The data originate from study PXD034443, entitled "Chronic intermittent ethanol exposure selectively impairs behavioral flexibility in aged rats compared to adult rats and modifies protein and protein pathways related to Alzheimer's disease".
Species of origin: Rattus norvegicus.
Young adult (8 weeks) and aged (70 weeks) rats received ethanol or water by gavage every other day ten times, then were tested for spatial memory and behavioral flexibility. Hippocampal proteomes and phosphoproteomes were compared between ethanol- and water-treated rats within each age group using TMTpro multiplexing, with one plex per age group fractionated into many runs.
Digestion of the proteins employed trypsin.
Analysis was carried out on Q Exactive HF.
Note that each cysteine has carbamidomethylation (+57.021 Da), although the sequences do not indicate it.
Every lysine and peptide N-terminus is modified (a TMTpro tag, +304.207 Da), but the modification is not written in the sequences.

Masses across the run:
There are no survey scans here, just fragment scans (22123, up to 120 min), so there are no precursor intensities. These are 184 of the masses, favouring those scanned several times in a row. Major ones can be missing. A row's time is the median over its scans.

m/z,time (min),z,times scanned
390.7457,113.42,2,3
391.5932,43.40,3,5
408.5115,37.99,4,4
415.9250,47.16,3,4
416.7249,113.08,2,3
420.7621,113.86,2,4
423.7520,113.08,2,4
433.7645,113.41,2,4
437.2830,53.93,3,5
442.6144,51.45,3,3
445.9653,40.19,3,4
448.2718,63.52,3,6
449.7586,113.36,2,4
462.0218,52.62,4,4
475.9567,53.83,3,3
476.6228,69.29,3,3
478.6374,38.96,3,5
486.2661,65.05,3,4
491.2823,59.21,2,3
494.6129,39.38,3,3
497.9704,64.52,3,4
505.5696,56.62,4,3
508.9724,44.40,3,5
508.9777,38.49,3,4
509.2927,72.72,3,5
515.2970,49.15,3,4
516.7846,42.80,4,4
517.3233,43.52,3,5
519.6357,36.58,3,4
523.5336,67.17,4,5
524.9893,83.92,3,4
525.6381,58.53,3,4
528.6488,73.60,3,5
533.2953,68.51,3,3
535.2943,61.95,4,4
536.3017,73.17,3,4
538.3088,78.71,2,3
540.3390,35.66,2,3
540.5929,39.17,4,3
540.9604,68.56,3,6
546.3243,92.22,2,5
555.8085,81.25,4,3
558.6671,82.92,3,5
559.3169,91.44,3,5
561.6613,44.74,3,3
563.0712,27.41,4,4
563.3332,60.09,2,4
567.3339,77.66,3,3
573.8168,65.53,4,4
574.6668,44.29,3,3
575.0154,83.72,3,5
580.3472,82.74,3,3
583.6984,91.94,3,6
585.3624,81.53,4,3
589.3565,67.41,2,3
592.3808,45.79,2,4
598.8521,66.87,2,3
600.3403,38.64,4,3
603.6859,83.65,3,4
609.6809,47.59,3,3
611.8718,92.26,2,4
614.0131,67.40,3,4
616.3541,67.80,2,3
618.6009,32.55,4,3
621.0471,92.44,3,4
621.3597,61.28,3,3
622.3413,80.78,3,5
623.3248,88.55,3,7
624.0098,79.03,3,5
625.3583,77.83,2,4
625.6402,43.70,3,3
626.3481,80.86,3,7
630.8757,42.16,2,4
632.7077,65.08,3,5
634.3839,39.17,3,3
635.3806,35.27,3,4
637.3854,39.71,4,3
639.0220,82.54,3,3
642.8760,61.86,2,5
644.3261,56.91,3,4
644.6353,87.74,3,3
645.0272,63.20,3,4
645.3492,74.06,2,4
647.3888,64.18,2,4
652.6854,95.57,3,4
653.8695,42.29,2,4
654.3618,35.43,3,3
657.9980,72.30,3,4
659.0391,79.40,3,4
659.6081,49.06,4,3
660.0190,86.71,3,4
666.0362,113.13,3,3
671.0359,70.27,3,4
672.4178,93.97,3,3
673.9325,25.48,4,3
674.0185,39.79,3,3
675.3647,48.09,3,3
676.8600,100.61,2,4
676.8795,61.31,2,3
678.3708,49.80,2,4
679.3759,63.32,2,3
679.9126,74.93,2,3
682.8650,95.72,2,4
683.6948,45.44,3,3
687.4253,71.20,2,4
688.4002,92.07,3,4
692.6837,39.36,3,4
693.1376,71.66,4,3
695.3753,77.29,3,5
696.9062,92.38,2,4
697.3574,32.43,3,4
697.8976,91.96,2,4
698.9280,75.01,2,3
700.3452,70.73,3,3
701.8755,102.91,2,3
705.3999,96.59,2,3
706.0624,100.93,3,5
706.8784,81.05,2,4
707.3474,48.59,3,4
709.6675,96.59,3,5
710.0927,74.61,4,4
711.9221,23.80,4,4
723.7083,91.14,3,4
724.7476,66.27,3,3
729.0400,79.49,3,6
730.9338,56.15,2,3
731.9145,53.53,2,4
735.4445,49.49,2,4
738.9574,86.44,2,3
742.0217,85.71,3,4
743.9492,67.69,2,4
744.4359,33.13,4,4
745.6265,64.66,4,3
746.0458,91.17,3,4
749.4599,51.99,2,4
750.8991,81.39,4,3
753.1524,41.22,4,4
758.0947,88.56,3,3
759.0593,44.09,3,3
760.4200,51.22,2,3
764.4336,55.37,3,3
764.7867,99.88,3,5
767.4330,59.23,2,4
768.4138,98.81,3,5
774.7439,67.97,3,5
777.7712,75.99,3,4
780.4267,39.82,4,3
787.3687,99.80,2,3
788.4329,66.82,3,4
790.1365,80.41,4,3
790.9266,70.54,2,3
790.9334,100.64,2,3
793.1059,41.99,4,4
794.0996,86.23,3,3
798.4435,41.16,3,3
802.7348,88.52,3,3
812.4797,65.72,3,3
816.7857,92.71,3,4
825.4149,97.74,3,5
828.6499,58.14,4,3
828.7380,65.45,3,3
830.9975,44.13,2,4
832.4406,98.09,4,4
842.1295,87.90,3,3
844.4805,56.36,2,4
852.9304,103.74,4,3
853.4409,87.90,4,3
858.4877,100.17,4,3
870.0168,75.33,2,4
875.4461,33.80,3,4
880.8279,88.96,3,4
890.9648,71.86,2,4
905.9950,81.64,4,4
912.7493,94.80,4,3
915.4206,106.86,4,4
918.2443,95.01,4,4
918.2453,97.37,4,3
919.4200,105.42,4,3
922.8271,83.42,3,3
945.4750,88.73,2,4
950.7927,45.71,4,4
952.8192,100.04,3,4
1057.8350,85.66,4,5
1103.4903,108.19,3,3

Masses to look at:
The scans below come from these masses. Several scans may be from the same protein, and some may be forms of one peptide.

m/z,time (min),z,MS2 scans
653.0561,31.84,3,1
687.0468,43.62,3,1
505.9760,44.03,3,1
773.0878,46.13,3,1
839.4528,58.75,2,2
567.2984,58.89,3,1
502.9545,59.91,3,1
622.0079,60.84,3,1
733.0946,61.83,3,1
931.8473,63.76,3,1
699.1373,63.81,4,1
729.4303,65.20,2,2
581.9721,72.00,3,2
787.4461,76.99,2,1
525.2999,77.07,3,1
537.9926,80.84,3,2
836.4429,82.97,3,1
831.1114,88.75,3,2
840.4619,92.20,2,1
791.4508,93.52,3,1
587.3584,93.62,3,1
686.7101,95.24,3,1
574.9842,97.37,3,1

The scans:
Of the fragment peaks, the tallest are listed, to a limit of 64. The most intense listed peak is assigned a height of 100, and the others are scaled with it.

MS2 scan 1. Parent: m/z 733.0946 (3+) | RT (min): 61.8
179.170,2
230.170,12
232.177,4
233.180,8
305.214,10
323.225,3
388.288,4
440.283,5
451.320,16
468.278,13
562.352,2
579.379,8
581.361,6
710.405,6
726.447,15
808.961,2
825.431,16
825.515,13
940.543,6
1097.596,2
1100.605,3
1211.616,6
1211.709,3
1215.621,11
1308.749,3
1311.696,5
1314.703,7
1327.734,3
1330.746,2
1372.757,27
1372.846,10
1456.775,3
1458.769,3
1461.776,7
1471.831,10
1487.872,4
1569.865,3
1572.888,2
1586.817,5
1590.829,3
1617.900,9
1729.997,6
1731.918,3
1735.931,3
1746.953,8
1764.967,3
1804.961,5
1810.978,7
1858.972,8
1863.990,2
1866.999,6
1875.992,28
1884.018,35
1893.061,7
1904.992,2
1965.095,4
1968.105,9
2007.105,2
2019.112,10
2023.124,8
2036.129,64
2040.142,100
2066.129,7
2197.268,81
Top candidate: YIEDKDVFQK
Match probability: 99%
Not ruled out: none
Source protein: Cullin-1 (Cul1, B1WBY1)
Fragment annotation: whole tag = 305.214, a1 = 440.283, y1 = 451.320, b1 = 468.278, y2-NH3 = 562.352, y2 = 579.379, b2 = 581.361, b3 = 710.405, y3 = 726.447, y8 2+ = 808.961, b4 = 825.431, y4 = 825.515, y5 = 940.543, b6 = 1372.757, y6 = 1372.846, b7 = 1471.831, y7 = 1487.872, y9 = 1729.997, b9 = 1746.953, p = 2197.268

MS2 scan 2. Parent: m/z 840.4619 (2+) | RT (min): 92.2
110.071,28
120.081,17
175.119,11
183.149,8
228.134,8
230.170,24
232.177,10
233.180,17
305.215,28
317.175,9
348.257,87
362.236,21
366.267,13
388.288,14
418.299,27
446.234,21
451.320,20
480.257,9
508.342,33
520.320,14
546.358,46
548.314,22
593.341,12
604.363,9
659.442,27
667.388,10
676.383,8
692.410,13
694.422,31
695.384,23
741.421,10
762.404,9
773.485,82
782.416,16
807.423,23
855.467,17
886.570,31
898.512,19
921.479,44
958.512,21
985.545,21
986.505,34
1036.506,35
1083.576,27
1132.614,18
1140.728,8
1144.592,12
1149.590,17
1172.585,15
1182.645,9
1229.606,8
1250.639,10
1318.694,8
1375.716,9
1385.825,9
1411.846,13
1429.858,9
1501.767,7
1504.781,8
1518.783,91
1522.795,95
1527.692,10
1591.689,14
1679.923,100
Top candidate: GWFSGFWGK
Match probability: 99%
Not ruled out: none
Source protein: Vacuolar protein sorting 13 homolog C (Vps13c, A0A8I5ZMR7)
Fragment annotation: immonium F = 120.081, whole tag = 305.215, b1 = 362.236, y1 = 451.320, y2 = 508.342, a2 = 520.320, b2 = 548.314, a3 = 667.388, y3 = 694.422, b3 = 695.384, b4 = 782.416, y5 = 898.512, a6 = 958.512, y6 = 985.545, b6 = 986.505, y7 = 1132.614, a7 = 1144.592, b7 = 1172.585, b8 = 1229.606, y8 = 1318.694, p = 1679.923

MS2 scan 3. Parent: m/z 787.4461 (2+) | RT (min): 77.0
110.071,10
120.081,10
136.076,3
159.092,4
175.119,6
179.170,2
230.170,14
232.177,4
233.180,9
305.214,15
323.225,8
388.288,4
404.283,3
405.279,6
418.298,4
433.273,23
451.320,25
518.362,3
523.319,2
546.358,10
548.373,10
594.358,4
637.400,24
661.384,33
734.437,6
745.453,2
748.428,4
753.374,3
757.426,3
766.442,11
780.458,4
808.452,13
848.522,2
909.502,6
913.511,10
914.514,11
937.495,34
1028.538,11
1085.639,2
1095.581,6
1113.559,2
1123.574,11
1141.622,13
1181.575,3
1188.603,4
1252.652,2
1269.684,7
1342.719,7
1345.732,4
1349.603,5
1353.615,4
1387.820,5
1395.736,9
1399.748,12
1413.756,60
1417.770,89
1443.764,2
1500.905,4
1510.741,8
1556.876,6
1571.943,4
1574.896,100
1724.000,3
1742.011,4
Top candidate: QLDFEWK
Match probability: 99%
Not ruled out: none
Source protein: 5'-AMP-activated protein kinase catalytic subunit alpha-2 (Prkaa2, Q09137)
Fragment annotation: immonium F = 120.081, immonium W = 159.092, whole tag = 305.214, a1 = 405.279, b1 = 433.273, y1 = 451.320, a2 = 518.362, b2 = 546.358, y2 = 637.400, b3 = 661.384, y3-H2O = 748.428, y3 = 766.442, a4 = 780.458, b4 = 808.452, a5 = 909.502, y4 = 913.511, y4 M+1 = 914.514, b5 = 937.495, y5 = 1028.538, a6 = 1095.581, b6 = 1123.574, y6 = 1141.622

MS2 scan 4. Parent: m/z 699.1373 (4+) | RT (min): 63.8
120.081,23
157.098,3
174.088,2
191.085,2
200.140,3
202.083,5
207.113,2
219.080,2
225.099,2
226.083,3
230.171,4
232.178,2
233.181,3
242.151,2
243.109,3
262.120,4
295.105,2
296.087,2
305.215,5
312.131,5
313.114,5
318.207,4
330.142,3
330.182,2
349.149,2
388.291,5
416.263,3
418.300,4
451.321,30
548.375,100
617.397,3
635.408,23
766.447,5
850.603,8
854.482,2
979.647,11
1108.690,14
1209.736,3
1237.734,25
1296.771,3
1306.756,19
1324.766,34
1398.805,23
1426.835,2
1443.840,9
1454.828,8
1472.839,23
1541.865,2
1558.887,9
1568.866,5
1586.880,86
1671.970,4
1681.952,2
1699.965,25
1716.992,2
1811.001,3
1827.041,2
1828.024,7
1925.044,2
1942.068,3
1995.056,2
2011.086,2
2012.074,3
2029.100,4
Top candidate: LKEEESFNIQNSMSPK
Match probability: 99%
Not ruled out: none
Source protein: Chondroitin sulfate proteoglycan 5 (Cspg5, Q9ERQ6)
Fragment annotation: immonium F = 120.081, internal NS-CO = 174.088, internal SM-CO = 191.085, internal NS = 202.083, internal SM = 219.080, internal IQ = 242.151, internal QN = 243.109, internal FN = 262.120, whole tag = 305.215, internal QNS-H2O = 312.131, y3 2+ = 318.207, internal QNS = 330.142, b1 = 418.300, y1 = 451.321, y2 = 548.375, y3-H2O = 617.397, y3 = 635.408, y4 = 766.447, b2 = 850.603, b3 = 979.647, b4 = 1108.690, a5 = 1209.736, b5 = 1237.734, a6 = 1296.771, b6-H2O = 1306.756, b6 = 1324.766, b12-NH3 = 2011.086, b12-NH3 M+1 = 2012.074

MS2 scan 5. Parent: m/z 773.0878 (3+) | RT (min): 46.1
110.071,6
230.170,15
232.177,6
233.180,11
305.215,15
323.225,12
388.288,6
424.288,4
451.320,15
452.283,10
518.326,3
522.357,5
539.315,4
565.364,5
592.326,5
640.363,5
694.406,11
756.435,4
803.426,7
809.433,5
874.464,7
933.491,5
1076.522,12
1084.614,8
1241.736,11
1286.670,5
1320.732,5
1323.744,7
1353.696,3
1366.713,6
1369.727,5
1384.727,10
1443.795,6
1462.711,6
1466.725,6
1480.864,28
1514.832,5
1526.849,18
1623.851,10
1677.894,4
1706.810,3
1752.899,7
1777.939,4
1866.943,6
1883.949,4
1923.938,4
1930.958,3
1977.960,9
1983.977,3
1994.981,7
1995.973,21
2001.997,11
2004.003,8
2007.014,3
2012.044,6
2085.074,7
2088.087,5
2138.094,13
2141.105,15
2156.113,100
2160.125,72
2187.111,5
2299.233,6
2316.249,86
Top candidate: FSTYASDKDENK
Match probability: 99%
Not ruled out: none
Source protein: Zinc finger CCCH domain-containing protein 15 (Zc3h15, Q6U6G5)
Fragment annotation: whole tag = 305.215, a1 = 424.288, y1 = 451.320, b1 = 452.283, b2 = 539.315, y2 = 565.364, b3 = 640.363, y3 = 694.406, b4 = 803.426, y4 = 809.433, b5 = 874.464, y11 2+ = 933.491, b7 = 1076.522, y5 = 1241.736, y7 = 1443.795, y8 = 1514.832, b9 = 1623.851, y9 = 1677.894, b10 = 1752.899, b11 = 1866.943

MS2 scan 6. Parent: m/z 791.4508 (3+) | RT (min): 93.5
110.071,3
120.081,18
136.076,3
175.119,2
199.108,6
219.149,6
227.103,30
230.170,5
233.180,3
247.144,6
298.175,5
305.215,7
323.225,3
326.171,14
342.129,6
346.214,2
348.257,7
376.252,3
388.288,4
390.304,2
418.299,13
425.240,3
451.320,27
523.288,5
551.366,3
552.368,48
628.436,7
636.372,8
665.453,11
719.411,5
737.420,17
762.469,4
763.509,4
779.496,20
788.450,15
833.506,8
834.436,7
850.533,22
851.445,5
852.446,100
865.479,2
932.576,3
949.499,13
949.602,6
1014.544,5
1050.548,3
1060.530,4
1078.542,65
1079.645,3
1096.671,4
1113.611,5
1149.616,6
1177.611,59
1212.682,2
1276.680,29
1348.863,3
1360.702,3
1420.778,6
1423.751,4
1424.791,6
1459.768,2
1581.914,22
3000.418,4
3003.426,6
Top candidate: AM(ox)ITDPEVVFVANLTK
Match probability: 99%
Not ruled out: none
Source protein: Vacuolar protein sorting 13 homolog C (Vps13c, A0A8I5ZMR7)
Fragment annotation: immonium F = 120.081, internal PE-CO = 199.108, internal VF-CO = 219.149, internal PE = 227.103, internal VF = 247.144, whole tag = 305.215, internal PEV = 326.171, internal DPE = 342.129, internal VVF = 346.214, a1 = 348.257, b1 = 376.252, internal PEVV = 425.240, y1 = 451.320, b2 = 523.288, y2 = 552.368, b3 = 636.372, y3 = 665.453, b4-H2O = 719.411, b4 = 737.420, y4-NH3 = 762.469, y4 = 779.496, b5-CH4SO = 788.450, y5-NH3 = 833.506, b5-H2O = 834.436, y5 = 850.533, b5 = 852.446, y6-NH3 = 932.576, b6 = 949.499, y6 = 949.602, b7-CH4SO = 1014.544, a7 = 1050.548, b7-H2O = 1060.530, b7 = 1078.542, y7-NH3 = 1079.645, y7 = 1096.671, b8-CH4SO = 1113.611, a8 = 1149.616, b8 = 1177.611, b9-CH4SO = 1212.682, b9 = 1276.680, b10 = 1423.751

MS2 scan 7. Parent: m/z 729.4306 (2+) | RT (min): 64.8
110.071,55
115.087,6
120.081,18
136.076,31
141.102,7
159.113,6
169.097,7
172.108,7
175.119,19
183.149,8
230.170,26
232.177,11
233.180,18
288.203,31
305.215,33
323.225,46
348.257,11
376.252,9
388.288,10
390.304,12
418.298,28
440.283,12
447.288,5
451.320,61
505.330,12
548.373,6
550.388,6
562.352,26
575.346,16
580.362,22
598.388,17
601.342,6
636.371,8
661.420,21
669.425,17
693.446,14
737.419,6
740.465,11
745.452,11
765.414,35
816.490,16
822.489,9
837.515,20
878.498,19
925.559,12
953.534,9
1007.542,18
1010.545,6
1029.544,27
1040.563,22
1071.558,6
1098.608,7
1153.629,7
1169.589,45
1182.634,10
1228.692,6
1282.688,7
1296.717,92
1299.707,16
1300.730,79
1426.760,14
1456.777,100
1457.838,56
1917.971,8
Top candidate: LSMEIEK
Match probability: 99%
Not ruled out: none
Source protein: Merlin (Nf2, Q63648)
Fragment annotation: whole tag = 305.215, a1 = 390.304, b1 = 418.298, y1 = 451.320, b2 = 505.330, y2-H2O = 562.352, y2 = 580.362, b3 = 636.371, y3 = 693.446, a4 = 737.419, b4 = 765.414, y4 = 822.489, b5 = 878.498, y5 = 953.534, b6 = 1007.542, y6 = 1040.563

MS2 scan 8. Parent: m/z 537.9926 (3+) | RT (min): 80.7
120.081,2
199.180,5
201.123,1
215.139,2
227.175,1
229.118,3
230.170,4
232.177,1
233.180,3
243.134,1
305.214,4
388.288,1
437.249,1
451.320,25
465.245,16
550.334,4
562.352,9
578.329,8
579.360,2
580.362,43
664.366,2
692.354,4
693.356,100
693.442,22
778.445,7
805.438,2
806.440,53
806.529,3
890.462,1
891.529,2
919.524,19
Top candidate: CIDILIEK
Match probability: 99%
Not ruled out: none
Source protein: Cullin-1 (Cul1, B1WBY1)
Fragment annotation: internal IL-CO = 199.180, internal ID-CO = 201.123, internal IE-CO = 215.139, internal IL = 227.175, internal ID = 229.118, internal IE = 243.134, whole tag = 305.214, a1 = 437.249, y1 = 451.320, b1 = 465.245, a2 = 550.334, y2-H2O = 562.352, b2 = 578.329, y2 = 580.362, b3 = 693.356, y3 = 693.442, a4 = 778.445, b4 = 806.440, y4 = 806.529, a5 = 891.529, b5 = 919.524

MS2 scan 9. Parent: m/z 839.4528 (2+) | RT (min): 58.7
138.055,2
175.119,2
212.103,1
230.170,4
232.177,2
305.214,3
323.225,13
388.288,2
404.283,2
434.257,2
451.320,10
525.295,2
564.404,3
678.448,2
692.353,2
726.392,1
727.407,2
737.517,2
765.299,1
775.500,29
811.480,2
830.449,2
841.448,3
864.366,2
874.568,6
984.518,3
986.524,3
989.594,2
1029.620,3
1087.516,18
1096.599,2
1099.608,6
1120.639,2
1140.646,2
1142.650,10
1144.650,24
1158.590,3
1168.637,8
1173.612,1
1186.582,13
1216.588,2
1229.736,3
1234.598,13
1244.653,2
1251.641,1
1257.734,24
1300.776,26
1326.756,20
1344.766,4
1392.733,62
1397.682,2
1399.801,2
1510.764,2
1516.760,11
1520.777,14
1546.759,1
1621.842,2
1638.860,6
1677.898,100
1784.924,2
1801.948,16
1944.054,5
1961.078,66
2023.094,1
Top candidate: EAGSAIEAEELVR
Match probability: 65%
Not ruled out: something unlisted [35%]
Source protein: Chondroitin sulfate proteoglycan 5 (Cspg5, Q9ERQ6), if the peptide is right
Fragment annotation: y1 = 175.119, whole tag = 305.214, b1 = 434.257, p-H2O 2+ = 830.449, y11 = 1173.612, y12 = 1244.653, p = 1677.898

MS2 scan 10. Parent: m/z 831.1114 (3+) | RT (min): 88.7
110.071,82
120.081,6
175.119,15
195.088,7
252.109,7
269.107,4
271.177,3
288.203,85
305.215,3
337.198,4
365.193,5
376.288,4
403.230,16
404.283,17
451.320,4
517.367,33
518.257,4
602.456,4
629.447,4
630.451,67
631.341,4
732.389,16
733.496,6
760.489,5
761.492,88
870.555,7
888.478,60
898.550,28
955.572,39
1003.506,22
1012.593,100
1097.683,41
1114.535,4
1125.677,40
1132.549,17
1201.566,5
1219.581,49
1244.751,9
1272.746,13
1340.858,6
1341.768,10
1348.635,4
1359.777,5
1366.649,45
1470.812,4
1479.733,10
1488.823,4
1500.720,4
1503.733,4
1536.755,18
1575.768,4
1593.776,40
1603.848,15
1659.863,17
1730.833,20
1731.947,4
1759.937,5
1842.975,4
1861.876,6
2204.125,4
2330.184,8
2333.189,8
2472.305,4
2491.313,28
Top candidate: VLIMHGGLFSEDGVTLDDIR
Match probability: 99%
Not ruled out: none
Source protein: Serine/threonine-protein phosphatase 5 (Ppp5c, P53042)
Fragment annotation: immonium H = 110.071, immonium F = 120.081, y1 = 175.119, internal HG = 195.088, internal HGG = 252.109, internal MH = 269.107, y2-NH3 = 271.177, y2 = 288.203, whole tag = 305.215, internal HGGL = 365.193, a1 = 376.288, y3 = 403.230, b1 = 404.283, b2 = 517.367, y4 = 518.257, a3 = 602.456, b3 = 630.451, y5 = 631.341, y6 = 732.389, a4 = 733.496, b4 = 761.492, a5 = 870.555, y8 = 888.478, b5 = 898.550, b6 = 955.572, y9 = 1003.506, b7 = 1012.593, a8 = 1097.683, y10-H2O = 1114.535, b8 = 1125.677, y10 = 1132.549, y11-H2O = 1201.566, y11 = 1219.581, a9 = 1244.751, b9 = 1272.746, b10-H2O = 1341.768, y12-H2O = 1348.635, b10 = 1359.777, y12 = 1366.649, b11-H2O = 1470.812, y13 = 1479.733, b11 = 1488.823, y14 = 1536.755, y15-H2O = 1575.768, y15 = 1593.776, b12 = 1603.848, y16 = 1730.833, a14 = 1731.947, b14 = 1759.937, b15-H2O = 1842.975, y17 = 1861.876, b18 = 2204.125, p = 2491.313

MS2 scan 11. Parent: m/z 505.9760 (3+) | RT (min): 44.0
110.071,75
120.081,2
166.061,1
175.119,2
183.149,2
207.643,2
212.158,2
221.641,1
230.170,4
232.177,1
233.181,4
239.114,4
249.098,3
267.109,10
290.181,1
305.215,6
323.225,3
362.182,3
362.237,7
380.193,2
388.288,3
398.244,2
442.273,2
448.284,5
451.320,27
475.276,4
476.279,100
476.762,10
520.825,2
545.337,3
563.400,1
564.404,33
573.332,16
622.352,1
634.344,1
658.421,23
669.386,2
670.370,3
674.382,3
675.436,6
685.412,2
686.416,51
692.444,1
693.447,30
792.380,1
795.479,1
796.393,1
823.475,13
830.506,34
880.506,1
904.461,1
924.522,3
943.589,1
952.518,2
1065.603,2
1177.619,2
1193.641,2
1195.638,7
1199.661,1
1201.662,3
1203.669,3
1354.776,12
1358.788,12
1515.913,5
Top candidate: GNPLHELK
Match probability: 99%
Not ruled out: none
Source protein: Vacuolar protein sorting 13 homolog C (Vps13c, A0A8I5ZMR7)
Fragment annotation: immonium H = 110.071, internal HE-CO = 239.114, internal HE-H2O = 249.098, internal HE = 267.109, whole tag = 305.215, internal LHE-H2O = 362.182, b1 = 362.237, internal LHE = 380.193, a2 = 448.284, y1 = 451.320, b2 = 476.279, b6 2+ = 476.762, y6 2+ = 520.825, a3 = 545.337, y2 = 564.404, b3 = 573.332, a4 = 658.421, b4-NH3 = 669.386, y3-H2O = 675.436, b4 = 686.416, y3 = 693.447, a5 = 795.479, b5 = 823.475, y4 = 830.506, a6 = 924.522, y5 = 943.589, b6 = 952.518, b7 = 1065.603, p = 1515.913

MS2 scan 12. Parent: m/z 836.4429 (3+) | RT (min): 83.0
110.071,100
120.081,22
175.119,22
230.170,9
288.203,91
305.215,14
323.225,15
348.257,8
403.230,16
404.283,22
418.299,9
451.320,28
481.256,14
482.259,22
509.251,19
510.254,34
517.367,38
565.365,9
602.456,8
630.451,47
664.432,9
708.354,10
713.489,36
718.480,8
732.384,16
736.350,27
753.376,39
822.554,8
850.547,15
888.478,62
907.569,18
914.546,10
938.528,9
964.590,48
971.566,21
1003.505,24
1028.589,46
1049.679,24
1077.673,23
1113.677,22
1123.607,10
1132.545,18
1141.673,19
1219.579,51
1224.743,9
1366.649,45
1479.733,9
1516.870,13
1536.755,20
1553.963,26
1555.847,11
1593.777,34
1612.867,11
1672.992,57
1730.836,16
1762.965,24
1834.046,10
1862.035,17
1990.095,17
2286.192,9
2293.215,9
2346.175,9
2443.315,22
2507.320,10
Against scan 10, the neutral mass is about 15.99 Da heavier. Recurring here: scan 10's y9, y10, y11, y12, y13, y14, y15 and y16. Moved by the same mass: scan 10's b5 to 914.546, b6 to 971.566, b7 to 1028.589, b8 to 1141.673.
Top candidate: VLIM(ox)HGGLFSEDGVTLDDIR
Match probability: 99%
Not ruled out: none
Source protein: Serine/threonine-protein phosphatase 5 (Ppp5c, P53042)
Fragment annotation: immonium H = 110.071, immonium F = 120.081, y1 = 175.119, y2 = 288.203, whole tag = 305.215, y3 = 403.230, b1 = 404.283, b2 = 517.367, a3 = 602.456, b3 = 630.451, b4-CH4SO = 713.489, y6 = 732.384, b5-CH4SO = 850.547, y8 = 888.478, b6-CH4SO = 907.569, b5 = 914.546, b7-CH4SO = 964.590, b6 = 971.566, y9 = 1003.505, b7 = 1028.589, b8-CH4SO = 1077.673, a8 = 1113.677, y10 = 1132.545, b8 = 1141.673, y11 = 1219.579, b9-CH4SO = 1224.743, y12 = 1366.649, y13 = 1479.733, y14 = 1536.755, b12-CH4SO = 1555.847, y15 = 1593.777, b13-CH4SO = 1612.867, y16 = 1730.836, p = 2507.320

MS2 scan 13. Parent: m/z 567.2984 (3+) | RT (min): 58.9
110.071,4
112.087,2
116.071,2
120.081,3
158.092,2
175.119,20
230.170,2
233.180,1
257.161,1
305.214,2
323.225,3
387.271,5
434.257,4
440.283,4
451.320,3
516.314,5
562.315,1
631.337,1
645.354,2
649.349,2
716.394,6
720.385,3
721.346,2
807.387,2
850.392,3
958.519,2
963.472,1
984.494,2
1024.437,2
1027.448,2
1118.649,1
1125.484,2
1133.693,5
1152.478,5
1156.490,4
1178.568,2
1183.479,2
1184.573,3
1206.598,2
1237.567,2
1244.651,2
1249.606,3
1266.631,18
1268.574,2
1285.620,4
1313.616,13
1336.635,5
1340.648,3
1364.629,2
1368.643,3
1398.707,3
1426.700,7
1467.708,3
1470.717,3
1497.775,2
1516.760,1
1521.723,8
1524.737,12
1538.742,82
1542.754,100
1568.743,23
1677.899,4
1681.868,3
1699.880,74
Top candidate: EAGSAIEAEELVR with a sodium ion in place of a proton (+21.982 Da) (unlocalised)
Match probability: 90%
Not ruled out: none
Source protein: Chondroitin sulfate proteoglycan 5 (Cspg5, Q9ERQ6)
Fragment annotation: immonium R-NH3 = 112.087, y1-NH3 = 158.092, y1 = 175.119, y2-NH3 = 257.161, whole tag = 305.214, y3 = 387.271, b1 = 434.257, y4 = 516.314, b3 = 562.315, b4-H2O = 631.337, y5 = 645.354, b4 = 649.349, y6 = 716.394, b5 = 720.385, y7-NH3 = 850.392, y8-NH3 = 963.472, b7 = 984.494, y11-NH3 = 1178.568, b9 = 1184.573, y12-NH3 = 1249.606, y12 = 1266.631, a10 = 1285.620, b10 = 1313.616, a11 = 1398.707, b11 = 1426.700, p = 1699.880

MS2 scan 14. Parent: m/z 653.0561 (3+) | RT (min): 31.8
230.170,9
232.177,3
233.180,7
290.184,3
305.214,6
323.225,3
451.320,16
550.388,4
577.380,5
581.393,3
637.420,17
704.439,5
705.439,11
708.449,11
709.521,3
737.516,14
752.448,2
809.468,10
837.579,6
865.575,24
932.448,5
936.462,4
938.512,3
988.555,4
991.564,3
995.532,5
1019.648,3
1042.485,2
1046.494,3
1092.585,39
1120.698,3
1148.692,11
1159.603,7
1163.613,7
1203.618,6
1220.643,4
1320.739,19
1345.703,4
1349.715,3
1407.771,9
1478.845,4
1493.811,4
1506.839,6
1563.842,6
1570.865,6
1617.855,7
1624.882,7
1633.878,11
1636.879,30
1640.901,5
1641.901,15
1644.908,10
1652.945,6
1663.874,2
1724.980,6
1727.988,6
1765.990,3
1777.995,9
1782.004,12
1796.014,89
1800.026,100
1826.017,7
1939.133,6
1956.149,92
Top candidate: KQPGEGN(deam)SVK
Match probability: 99%
Not ruled out: none
Source protein: A-kinase anchor protein 7 isoforms delta and gamma (Akap7, Q6JP77)
Fragment annotation: whole tag = 305.214, y1 = 451.320, y2 = 550.388, y3 = 637.420, a1 = 709.521, b1 = 737.516, y4 = 752.448, y5 = 809.468, a2 = 837.579, b2 = 865.575, y6 = 938.512, y7 = 995.532, b4 = 1019.648, y8 = 1092.585, a5 = 1120.698, b5 = 1148.692, y9-NH3 = 1203.618, y9 = 1220.643, b7 = 1320.739, b8 = 1407.771, a9 = 1478.845, b9 = 1506.839

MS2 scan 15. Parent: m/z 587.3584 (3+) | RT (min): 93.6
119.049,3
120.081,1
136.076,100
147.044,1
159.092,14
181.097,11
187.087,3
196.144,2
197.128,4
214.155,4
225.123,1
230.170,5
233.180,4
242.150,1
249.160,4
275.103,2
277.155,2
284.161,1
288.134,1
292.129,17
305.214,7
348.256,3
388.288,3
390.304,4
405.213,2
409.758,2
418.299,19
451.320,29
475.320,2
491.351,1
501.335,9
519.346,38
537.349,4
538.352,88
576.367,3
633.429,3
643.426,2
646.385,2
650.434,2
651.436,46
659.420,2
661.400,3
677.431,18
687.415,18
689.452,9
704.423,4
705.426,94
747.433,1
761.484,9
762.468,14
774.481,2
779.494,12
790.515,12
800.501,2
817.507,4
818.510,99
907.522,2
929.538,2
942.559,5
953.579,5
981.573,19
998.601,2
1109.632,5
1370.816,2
Top candidate: LTWLYQLSK
Match probability: 99%
Not ruled out: none
Source protein: Cullin-1 (Cul1, B1WBY1)
Fragment annotation: immonium Y = 136.076, immonium W = 159.092, internal QL-CO = 214.155, internal QL = 242.150, internal LY-CO = 249.160, internal LY = 277.155, internal TW = 288.134, internal YQ = 292.129, whole tag = 305.214, a1 = 390.304, internal LYQ = 405.213, b1 = 418.299, y1 = 451.320, a2 = 491.351, b2-H2O = 501.335, b2 = 519.346, y2 = 538.352, y3-H2O = 633.429, y3 = 651.436, a3 = 677.431, b3-H2O = 687.415, b3 = 705.426, y4-H2O = 761.484, y4-NH3 = 762.468, y4 = 779.494, a4 = 790.515, b4-H2O = 800.501, b4 = 818.510, y5 = 942.559, a5 = 953.579, b5 = 981.573, b6 = 1109.632

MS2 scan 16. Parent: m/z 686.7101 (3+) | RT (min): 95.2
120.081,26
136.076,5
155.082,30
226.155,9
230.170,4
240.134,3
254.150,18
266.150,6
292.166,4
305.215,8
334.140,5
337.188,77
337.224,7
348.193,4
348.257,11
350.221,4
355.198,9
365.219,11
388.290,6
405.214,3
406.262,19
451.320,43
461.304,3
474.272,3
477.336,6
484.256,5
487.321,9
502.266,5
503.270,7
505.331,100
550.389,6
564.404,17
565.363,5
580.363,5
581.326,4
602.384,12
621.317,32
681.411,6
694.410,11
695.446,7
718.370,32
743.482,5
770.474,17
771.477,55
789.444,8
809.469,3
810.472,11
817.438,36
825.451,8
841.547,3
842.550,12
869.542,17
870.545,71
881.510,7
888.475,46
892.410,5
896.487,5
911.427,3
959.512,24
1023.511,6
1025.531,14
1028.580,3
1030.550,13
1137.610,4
Top candidate: SNDPVAAAFADMLK
Match probability: 99%
Not ruled out: none
Source protein: Tropomodulin 3 (Tmod3, F7F0R0)
Fragment annotation: immonium F = 120.081, whole tag = 305.215, internal FAD = 334.140, y1 = 451.320, y2 = 564.404, b3 = 621.317, y3 = 695.446, b4 = 718.370, a5 = 789.444, y4 = 810.472, b5 = 817.438, y5 = 881.510, b6 = 888.475, b7 = 959.512, y6 = 1028.580, b8 = 1030.550
Likely interfering peptide: EFIMAELLQTEK, 3+, precursor 687.39. Ions: y2 = 580.363, b2 = 581.326, y3 = 681.411, b3 = 694.410, y4 = 809.469, b4 = 825.451, b5 = 896.487, b6 = 1025.531

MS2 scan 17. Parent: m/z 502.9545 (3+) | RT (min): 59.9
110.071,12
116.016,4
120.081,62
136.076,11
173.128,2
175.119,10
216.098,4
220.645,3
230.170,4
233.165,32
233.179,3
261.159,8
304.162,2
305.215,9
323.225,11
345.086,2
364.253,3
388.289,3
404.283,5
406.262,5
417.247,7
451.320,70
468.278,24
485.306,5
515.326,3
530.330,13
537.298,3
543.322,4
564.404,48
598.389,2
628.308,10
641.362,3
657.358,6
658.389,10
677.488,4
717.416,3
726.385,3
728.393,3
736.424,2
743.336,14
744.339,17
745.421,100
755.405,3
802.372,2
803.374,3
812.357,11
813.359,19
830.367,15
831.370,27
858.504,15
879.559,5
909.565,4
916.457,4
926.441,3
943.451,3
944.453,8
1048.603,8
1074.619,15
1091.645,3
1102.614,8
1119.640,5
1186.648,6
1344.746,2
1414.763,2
Top candidate: YCDSLLK
Match probability: 99%
Not ruled out: none
Source protein: Cullin-1 (Cul1, B1WBY1)
Fragment annotation: immonium Y = 136.076, whole tag = 305.215, y1 = 451.320, b1 = 468.278, y2 = 564.404, b2 = 628.308, y3 = 677.488, b3 = 743.336, a4 = 802.372, b4-H2O = 812.357, b4 = 830.367, b5 = 943.451

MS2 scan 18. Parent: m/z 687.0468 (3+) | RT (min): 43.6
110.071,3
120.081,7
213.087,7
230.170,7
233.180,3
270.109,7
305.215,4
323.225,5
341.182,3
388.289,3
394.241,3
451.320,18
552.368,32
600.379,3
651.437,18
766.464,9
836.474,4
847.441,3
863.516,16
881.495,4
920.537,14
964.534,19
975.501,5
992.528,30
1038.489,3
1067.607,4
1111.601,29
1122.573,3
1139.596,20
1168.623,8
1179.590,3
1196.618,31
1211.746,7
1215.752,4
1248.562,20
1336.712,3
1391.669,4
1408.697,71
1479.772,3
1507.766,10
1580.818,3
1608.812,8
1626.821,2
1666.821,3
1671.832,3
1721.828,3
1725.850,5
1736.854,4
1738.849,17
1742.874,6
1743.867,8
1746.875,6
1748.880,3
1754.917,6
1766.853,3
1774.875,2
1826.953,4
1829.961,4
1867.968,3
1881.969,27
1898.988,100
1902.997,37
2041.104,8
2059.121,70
Top candidate: RGVSCQFGPDVTK
Match probability: 99%
Not ruled out: none
Source protein: Serine/threonine-protein phosphatase 5 (Ppp5c, P53042)
Fragment annotation: immonium F = 120.081, internal GPD = 270.109, whole tag = 305.215, y1 = 451.320, y2 = 552.368, b3-NH3 = 600.379, y3 = 651.437, y4 = 766.464, b5-NH3 = 847.441, y5 = 863.516, y6 = 920.537, a6 = 964.534, b6-NH3 = 975.501, b6 = 992.528, y7 = 1067.607, a7 = 1111.601, b7-NH3 = 1122.573, b7 = 1139.596, a8 = 1168.623, b8-NH3 = 1179.590, b8 = 1196.618, b10-NH3 = 1391.669, b10 = 1408.697, a11 = 1479.772, b11 = 1507.766, y12-H2O = 1580.818, b12 = 1608.812, p = 2059.121

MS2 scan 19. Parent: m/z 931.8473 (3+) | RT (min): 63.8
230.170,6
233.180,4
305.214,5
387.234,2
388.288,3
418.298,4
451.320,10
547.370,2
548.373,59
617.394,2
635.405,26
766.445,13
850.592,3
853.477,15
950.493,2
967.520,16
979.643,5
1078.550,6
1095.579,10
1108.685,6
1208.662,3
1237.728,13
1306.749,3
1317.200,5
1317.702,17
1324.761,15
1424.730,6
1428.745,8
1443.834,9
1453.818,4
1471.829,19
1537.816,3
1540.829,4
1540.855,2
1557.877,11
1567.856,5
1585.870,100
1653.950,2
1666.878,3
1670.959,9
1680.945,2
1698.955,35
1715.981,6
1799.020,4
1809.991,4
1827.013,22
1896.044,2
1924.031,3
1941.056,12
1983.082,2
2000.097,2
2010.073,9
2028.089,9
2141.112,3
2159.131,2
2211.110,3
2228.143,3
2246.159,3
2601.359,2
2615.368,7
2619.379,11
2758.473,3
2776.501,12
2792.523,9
The same neutral mass as scan 4, in a different charge state and at about the same time. Shared peaks include that scan's b3, b4, b5, b6, y1, y2, y3 and y4.
Top candidate: LKEEESFNIQNSMSPK
Match probability: 99%
Not ruled out: none
Source protein: Chondroitin sulfate proteoglycan 5 (Cspg5, Q9ERQ6)
Fragment annotation: whole tag = 305.214, b1 = 418.298, y1 = 451.320, y2 = 548.373, y3-H2O = 617.394, y3 = 635.405, y4 = 766.445, y5 = 853.477, y6-NH3 = 950.493, y6 = 967.520, b3 = 979.643, y7-NH3 = 1078.550, y7 = 1095.579, b4 = 1108.685, y8 = 1208.662, b5 = 1237.728, b6-H2O = 1306.749, b6 = 1324.761, a7 = 1443.834, b7-H2O = 1453.818, b7 = 1471.829, a8 = 1557.877, b8-H2O = 1567.856, b8 = 1585.870, a9 = 1670.959, b9-H2O = 1680.945, b9 = 1698.955, a10 = 1799.020, b10-NH3 = 1809.991, b10 = 1827.013, b11-NH3 = 1924.031, b11 = 1941.056, a12 = 2000.097, b12-H2O = 2010.073, b12 = 2028.089, b13-H2O = 2141.112, b13 = 2159.131, b14-H2O = 2228.143, b14 = 2246.159

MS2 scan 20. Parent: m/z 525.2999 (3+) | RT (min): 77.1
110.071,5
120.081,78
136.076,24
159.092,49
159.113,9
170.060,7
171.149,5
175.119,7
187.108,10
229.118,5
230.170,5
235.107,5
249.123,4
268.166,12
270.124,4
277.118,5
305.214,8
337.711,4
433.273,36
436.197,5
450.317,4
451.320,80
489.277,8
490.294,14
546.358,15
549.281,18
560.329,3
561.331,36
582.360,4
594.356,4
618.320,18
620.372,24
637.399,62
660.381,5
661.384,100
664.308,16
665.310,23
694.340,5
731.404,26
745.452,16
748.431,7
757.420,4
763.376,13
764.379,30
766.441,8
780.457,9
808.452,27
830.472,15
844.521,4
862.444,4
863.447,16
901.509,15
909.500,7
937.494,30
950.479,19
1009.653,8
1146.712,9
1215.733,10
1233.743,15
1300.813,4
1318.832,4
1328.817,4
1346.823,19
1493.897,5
Same neutral mass as scan 3, at another charge and at about the same time. Shared peaks include scan 3's b1, b2, b3, b4, b5, y1, y2 and y3.
Top candidate: QLDFEWK
Match probability: 99%
Not ruled out: none
Source protein: 5'-AMP-activated protein kinase catalytic subunit alpha-2 (Prkaa2, Q09137)
Fragment annotation: immonium F = 120.081, immonium W = 159.092, internal LD = 229.118, internal FE-CO = 249.123, internal FE = 277.118, whole tag = 305.214, b1 = 433.273, y1 = 451.320, b2 = 546.358, y2-NH3 = 620.372, y2 = 637.399, b3 = 661.384, y3-H2O = 748.431, y3 = 766.441, a4 = 780.457, b4 = 808.452, a5 = 909.500, b5 = 937.494

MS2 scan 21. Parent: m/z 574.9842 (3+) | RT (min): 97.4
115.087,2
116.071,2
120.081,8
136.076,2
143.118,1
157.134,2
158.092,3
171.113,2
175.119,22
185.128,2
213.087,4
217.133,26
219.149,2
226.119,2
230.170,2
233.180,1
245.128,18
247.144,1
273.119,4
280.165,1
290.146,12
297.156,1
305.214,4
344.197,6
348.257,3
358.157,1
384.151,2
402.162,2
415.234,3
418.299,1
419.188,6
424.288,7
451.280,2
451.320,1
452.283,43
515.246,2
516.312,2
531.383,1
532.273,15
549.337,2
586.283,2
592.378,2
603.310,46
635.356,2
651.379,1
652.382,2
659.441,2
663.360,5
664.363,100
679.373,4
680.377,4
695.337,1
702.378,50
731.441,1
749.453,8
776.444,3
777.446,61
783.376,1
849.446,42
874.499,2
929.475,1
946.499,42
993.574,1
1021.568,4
Top candidate: FPDLPFVALEDR
Match probability: 99%
Not ruled out: none
Source protein: 5',3'-nucleotidase, mitochondrial (Nt5m, D4A5J2)
Fragment annotation: immonium F = 120.081, internal VA-CO = 143.118, internal AL-CO = 157.134, y1-NH3 = 158.092, internal VA = 171.113, y1 = 175.119, internal AL = 185.128, internal PD = 213.087, internal PF-CO = 217.133, internal FV-CO = 219.149, internal PF = 245.128, internal FV = 247.144, y2-NH3 = 273.119, y2 = 290.146, whole tag = 305.214, internal PFV = 344.197, y3-NH3 = 402.162, internal PFVA = 415.234, y3 = 419.188, a1 = 424.288, b1 = 452.283, y4-NH3 = 515.246, y4 = 532.273, b2 = 549.337, y5-NH3 = 586.283, y5 = 603.310, b3 = 664.363, y6 = 702.378, a4 = 749.453, b4 = 777.446, y7 = 849.446, b5 = 874.499, y8-NH3 = 929.475, y8 = 946.499, a6 = 993.574, b6 = 1021.568

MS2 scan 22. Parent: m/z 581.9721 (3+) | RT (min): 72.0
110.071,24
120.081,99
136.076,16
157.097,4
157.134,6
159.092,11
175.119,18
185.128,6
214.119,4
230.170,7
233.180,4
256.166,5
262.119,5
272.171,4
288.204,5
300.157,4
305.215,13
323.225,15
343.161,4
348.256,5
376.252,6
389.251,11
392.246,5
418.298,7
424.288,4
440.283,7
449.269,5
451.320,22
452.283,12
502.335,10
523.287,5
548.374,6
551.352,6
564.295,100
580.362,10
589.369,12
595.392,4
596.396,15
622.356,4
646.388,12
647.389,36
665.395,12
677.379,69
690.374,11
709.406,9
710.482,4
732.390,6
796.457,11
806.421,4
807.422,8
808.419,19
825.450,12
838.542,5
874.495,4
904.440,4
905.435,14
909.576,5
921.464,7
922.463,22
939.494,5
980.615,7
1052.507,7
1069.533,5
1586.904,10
Top candidate: SGDLFNCGSLTIR
Match probability: 99%
Not ruled out: none
Source protein: 2-oxoisovalerate dehydrogenase subunit beta, mitochondrial (Bckdhb, P35738)
Fragment annotation: immonium F = 120.081, y1 = 175.119, internal FN = 262.119, y2 = 288.204, whole tag = 305.215, y3 = 389.251, b1 = 392.246, b2 = 449.269, y4 = 502.335, b3 = 564.295, y5 = 589.369, y6 = 646.388, b4 = 677.379, y7 = 806.421, b6-NH3 = 921.464

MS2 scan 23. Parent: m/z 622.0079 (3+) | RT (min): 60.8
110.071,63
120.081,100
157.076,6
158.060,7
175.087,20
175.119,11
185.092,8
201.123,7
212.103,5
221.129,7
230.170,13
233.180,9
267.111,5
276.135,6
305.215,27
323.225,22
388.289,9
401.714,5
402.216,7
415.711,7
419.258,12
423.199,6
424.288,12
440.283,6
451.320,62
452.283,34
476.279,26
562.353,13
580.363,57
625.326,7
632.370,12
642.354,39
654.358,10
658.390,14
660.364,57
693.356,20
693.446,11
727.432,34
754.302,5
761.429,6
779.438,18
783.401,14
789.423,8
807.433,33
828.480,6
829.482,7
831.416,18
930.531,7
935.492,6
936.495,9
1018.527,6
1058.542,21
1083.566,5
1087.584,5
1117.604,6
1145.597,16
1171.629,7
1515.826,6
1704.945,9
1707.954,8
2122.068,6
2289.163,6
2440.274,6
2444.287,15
Top candidate: NGPSFQTTFEK
Match probability: 99%
Not ruled out: none
Source protein: Vacuolar protein sorting 13 homolog C (Vps13c, A0A8I5ZMR7)
Fragment annotation: immonium F = 120.081, internal PS = 185.092, internal FQ = 276.135, whole tag = 305.215, b1 = 419.258, y1 = 451.320, b2 = 476.279, y2-H2O = 562.353, y2 = 580.363, a4 = 632.370, b4-H2O = 642.354, b4 = 660.364, y3 = 727.432, a5 = 779.438, b5-H2O = 789.423, b5 = 807.433, y4 = 828.480, b6 = 935.492, b7-H2O = 1018.527

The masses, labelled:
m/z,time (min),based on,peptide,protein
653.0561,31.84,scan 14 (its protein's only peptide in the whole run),KQPGEGN(deam)SVK,Akap7 (rests on one peptide)
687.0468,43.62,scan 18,RGVSCQFGPDVTK,Ppp5c
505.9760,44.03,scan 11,GNPLHELK,Vps13c
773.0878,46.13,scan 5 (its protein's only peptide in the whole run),FSTYASDKDENK,Zc3h15 (rests on one peptide)
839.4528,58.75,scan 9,EAGSAIEAEELVR (uncertain),"Cspg5, if the peptide is right"
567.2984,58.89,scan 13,EAGSAIEAEELVR with a sodium ion in place of a proton (+21.982 Da); the site is not settled,Cspg5
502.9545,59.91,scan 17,YCDSLLK,Cul1
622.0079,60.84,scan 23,NGPSFQTTFEK,Vps13c
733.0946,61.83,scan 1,YIEDKDVFQK,Cul1
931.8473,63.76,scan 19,LKEEESFNIQNSMSPK,Cspg5
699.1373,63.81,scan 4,LKEEESFNIQNSMSPK,Cspg5
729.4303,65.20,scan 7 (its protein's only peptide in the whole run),LSMEIEK,Nf2 (rests on one peptide)
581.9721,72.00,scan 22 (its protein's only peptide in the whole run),SGDLFNCGSLTIR,Bckdhb (rests on one peptide)
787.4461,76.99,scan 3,QLDFEWK,Prkaa2
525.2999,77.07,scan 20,QLDFEWK,Prkaa2
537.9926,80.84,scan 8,CIDILIEK,Cul1
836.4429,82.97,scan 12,VLIM(ox)HGGLFSEDGVTLDDIR,Ppp5c
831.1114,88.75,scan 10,VLIMHGGLFSEDGVTLDDIR,Ppp5c
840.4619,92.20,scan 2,GWFSGFWGK,Vps13c
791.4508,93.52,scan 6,AM(ox)ITDPEVVFVANLTK,Vps13c
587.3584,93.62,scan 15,LTWLYQLSK,Cul1
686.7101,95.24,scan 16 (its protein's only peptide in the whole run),SNDPVAAAFADMLK,Tmod3 (rests on one peptide)
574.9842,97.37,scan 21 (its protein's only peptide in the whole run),FPDLPFVALEDR,Nt5m (rests on one peptide)

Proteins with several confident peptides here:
- Scans 1, 8, 15 and 17: 4 peptides of Cullin-1 (Cul1, B1WBY1). These scans cover residues 425-431, 455-464, 579-587 and 752-759 of its 776 residues.
- Scans 2, 6, 11 and 23: 4 peptides of Vacuolar protein sorting 13 homolog C (Vps13c, A0A8I5ZMR7). These scans cover residues 448-456, 977-987, 1421-1428 and 2079-2094 of its 3718 residues.
- Scans 4, 13 and 19: 2 peptides of Chondroitin sulfate proteoglycan 5 (Cspg5, Q9ERQ6). These scans cover residues 35-47 and 535-550 of its 571 residues. Scan 9 may belong here too.
- Scans 10, 12 and 18: 2 peptides of Serine/threonine-protein phosphatase 5 (Ppp5c, P53042). These scans cover residues 348-367 and 400-412 of its 499 residues.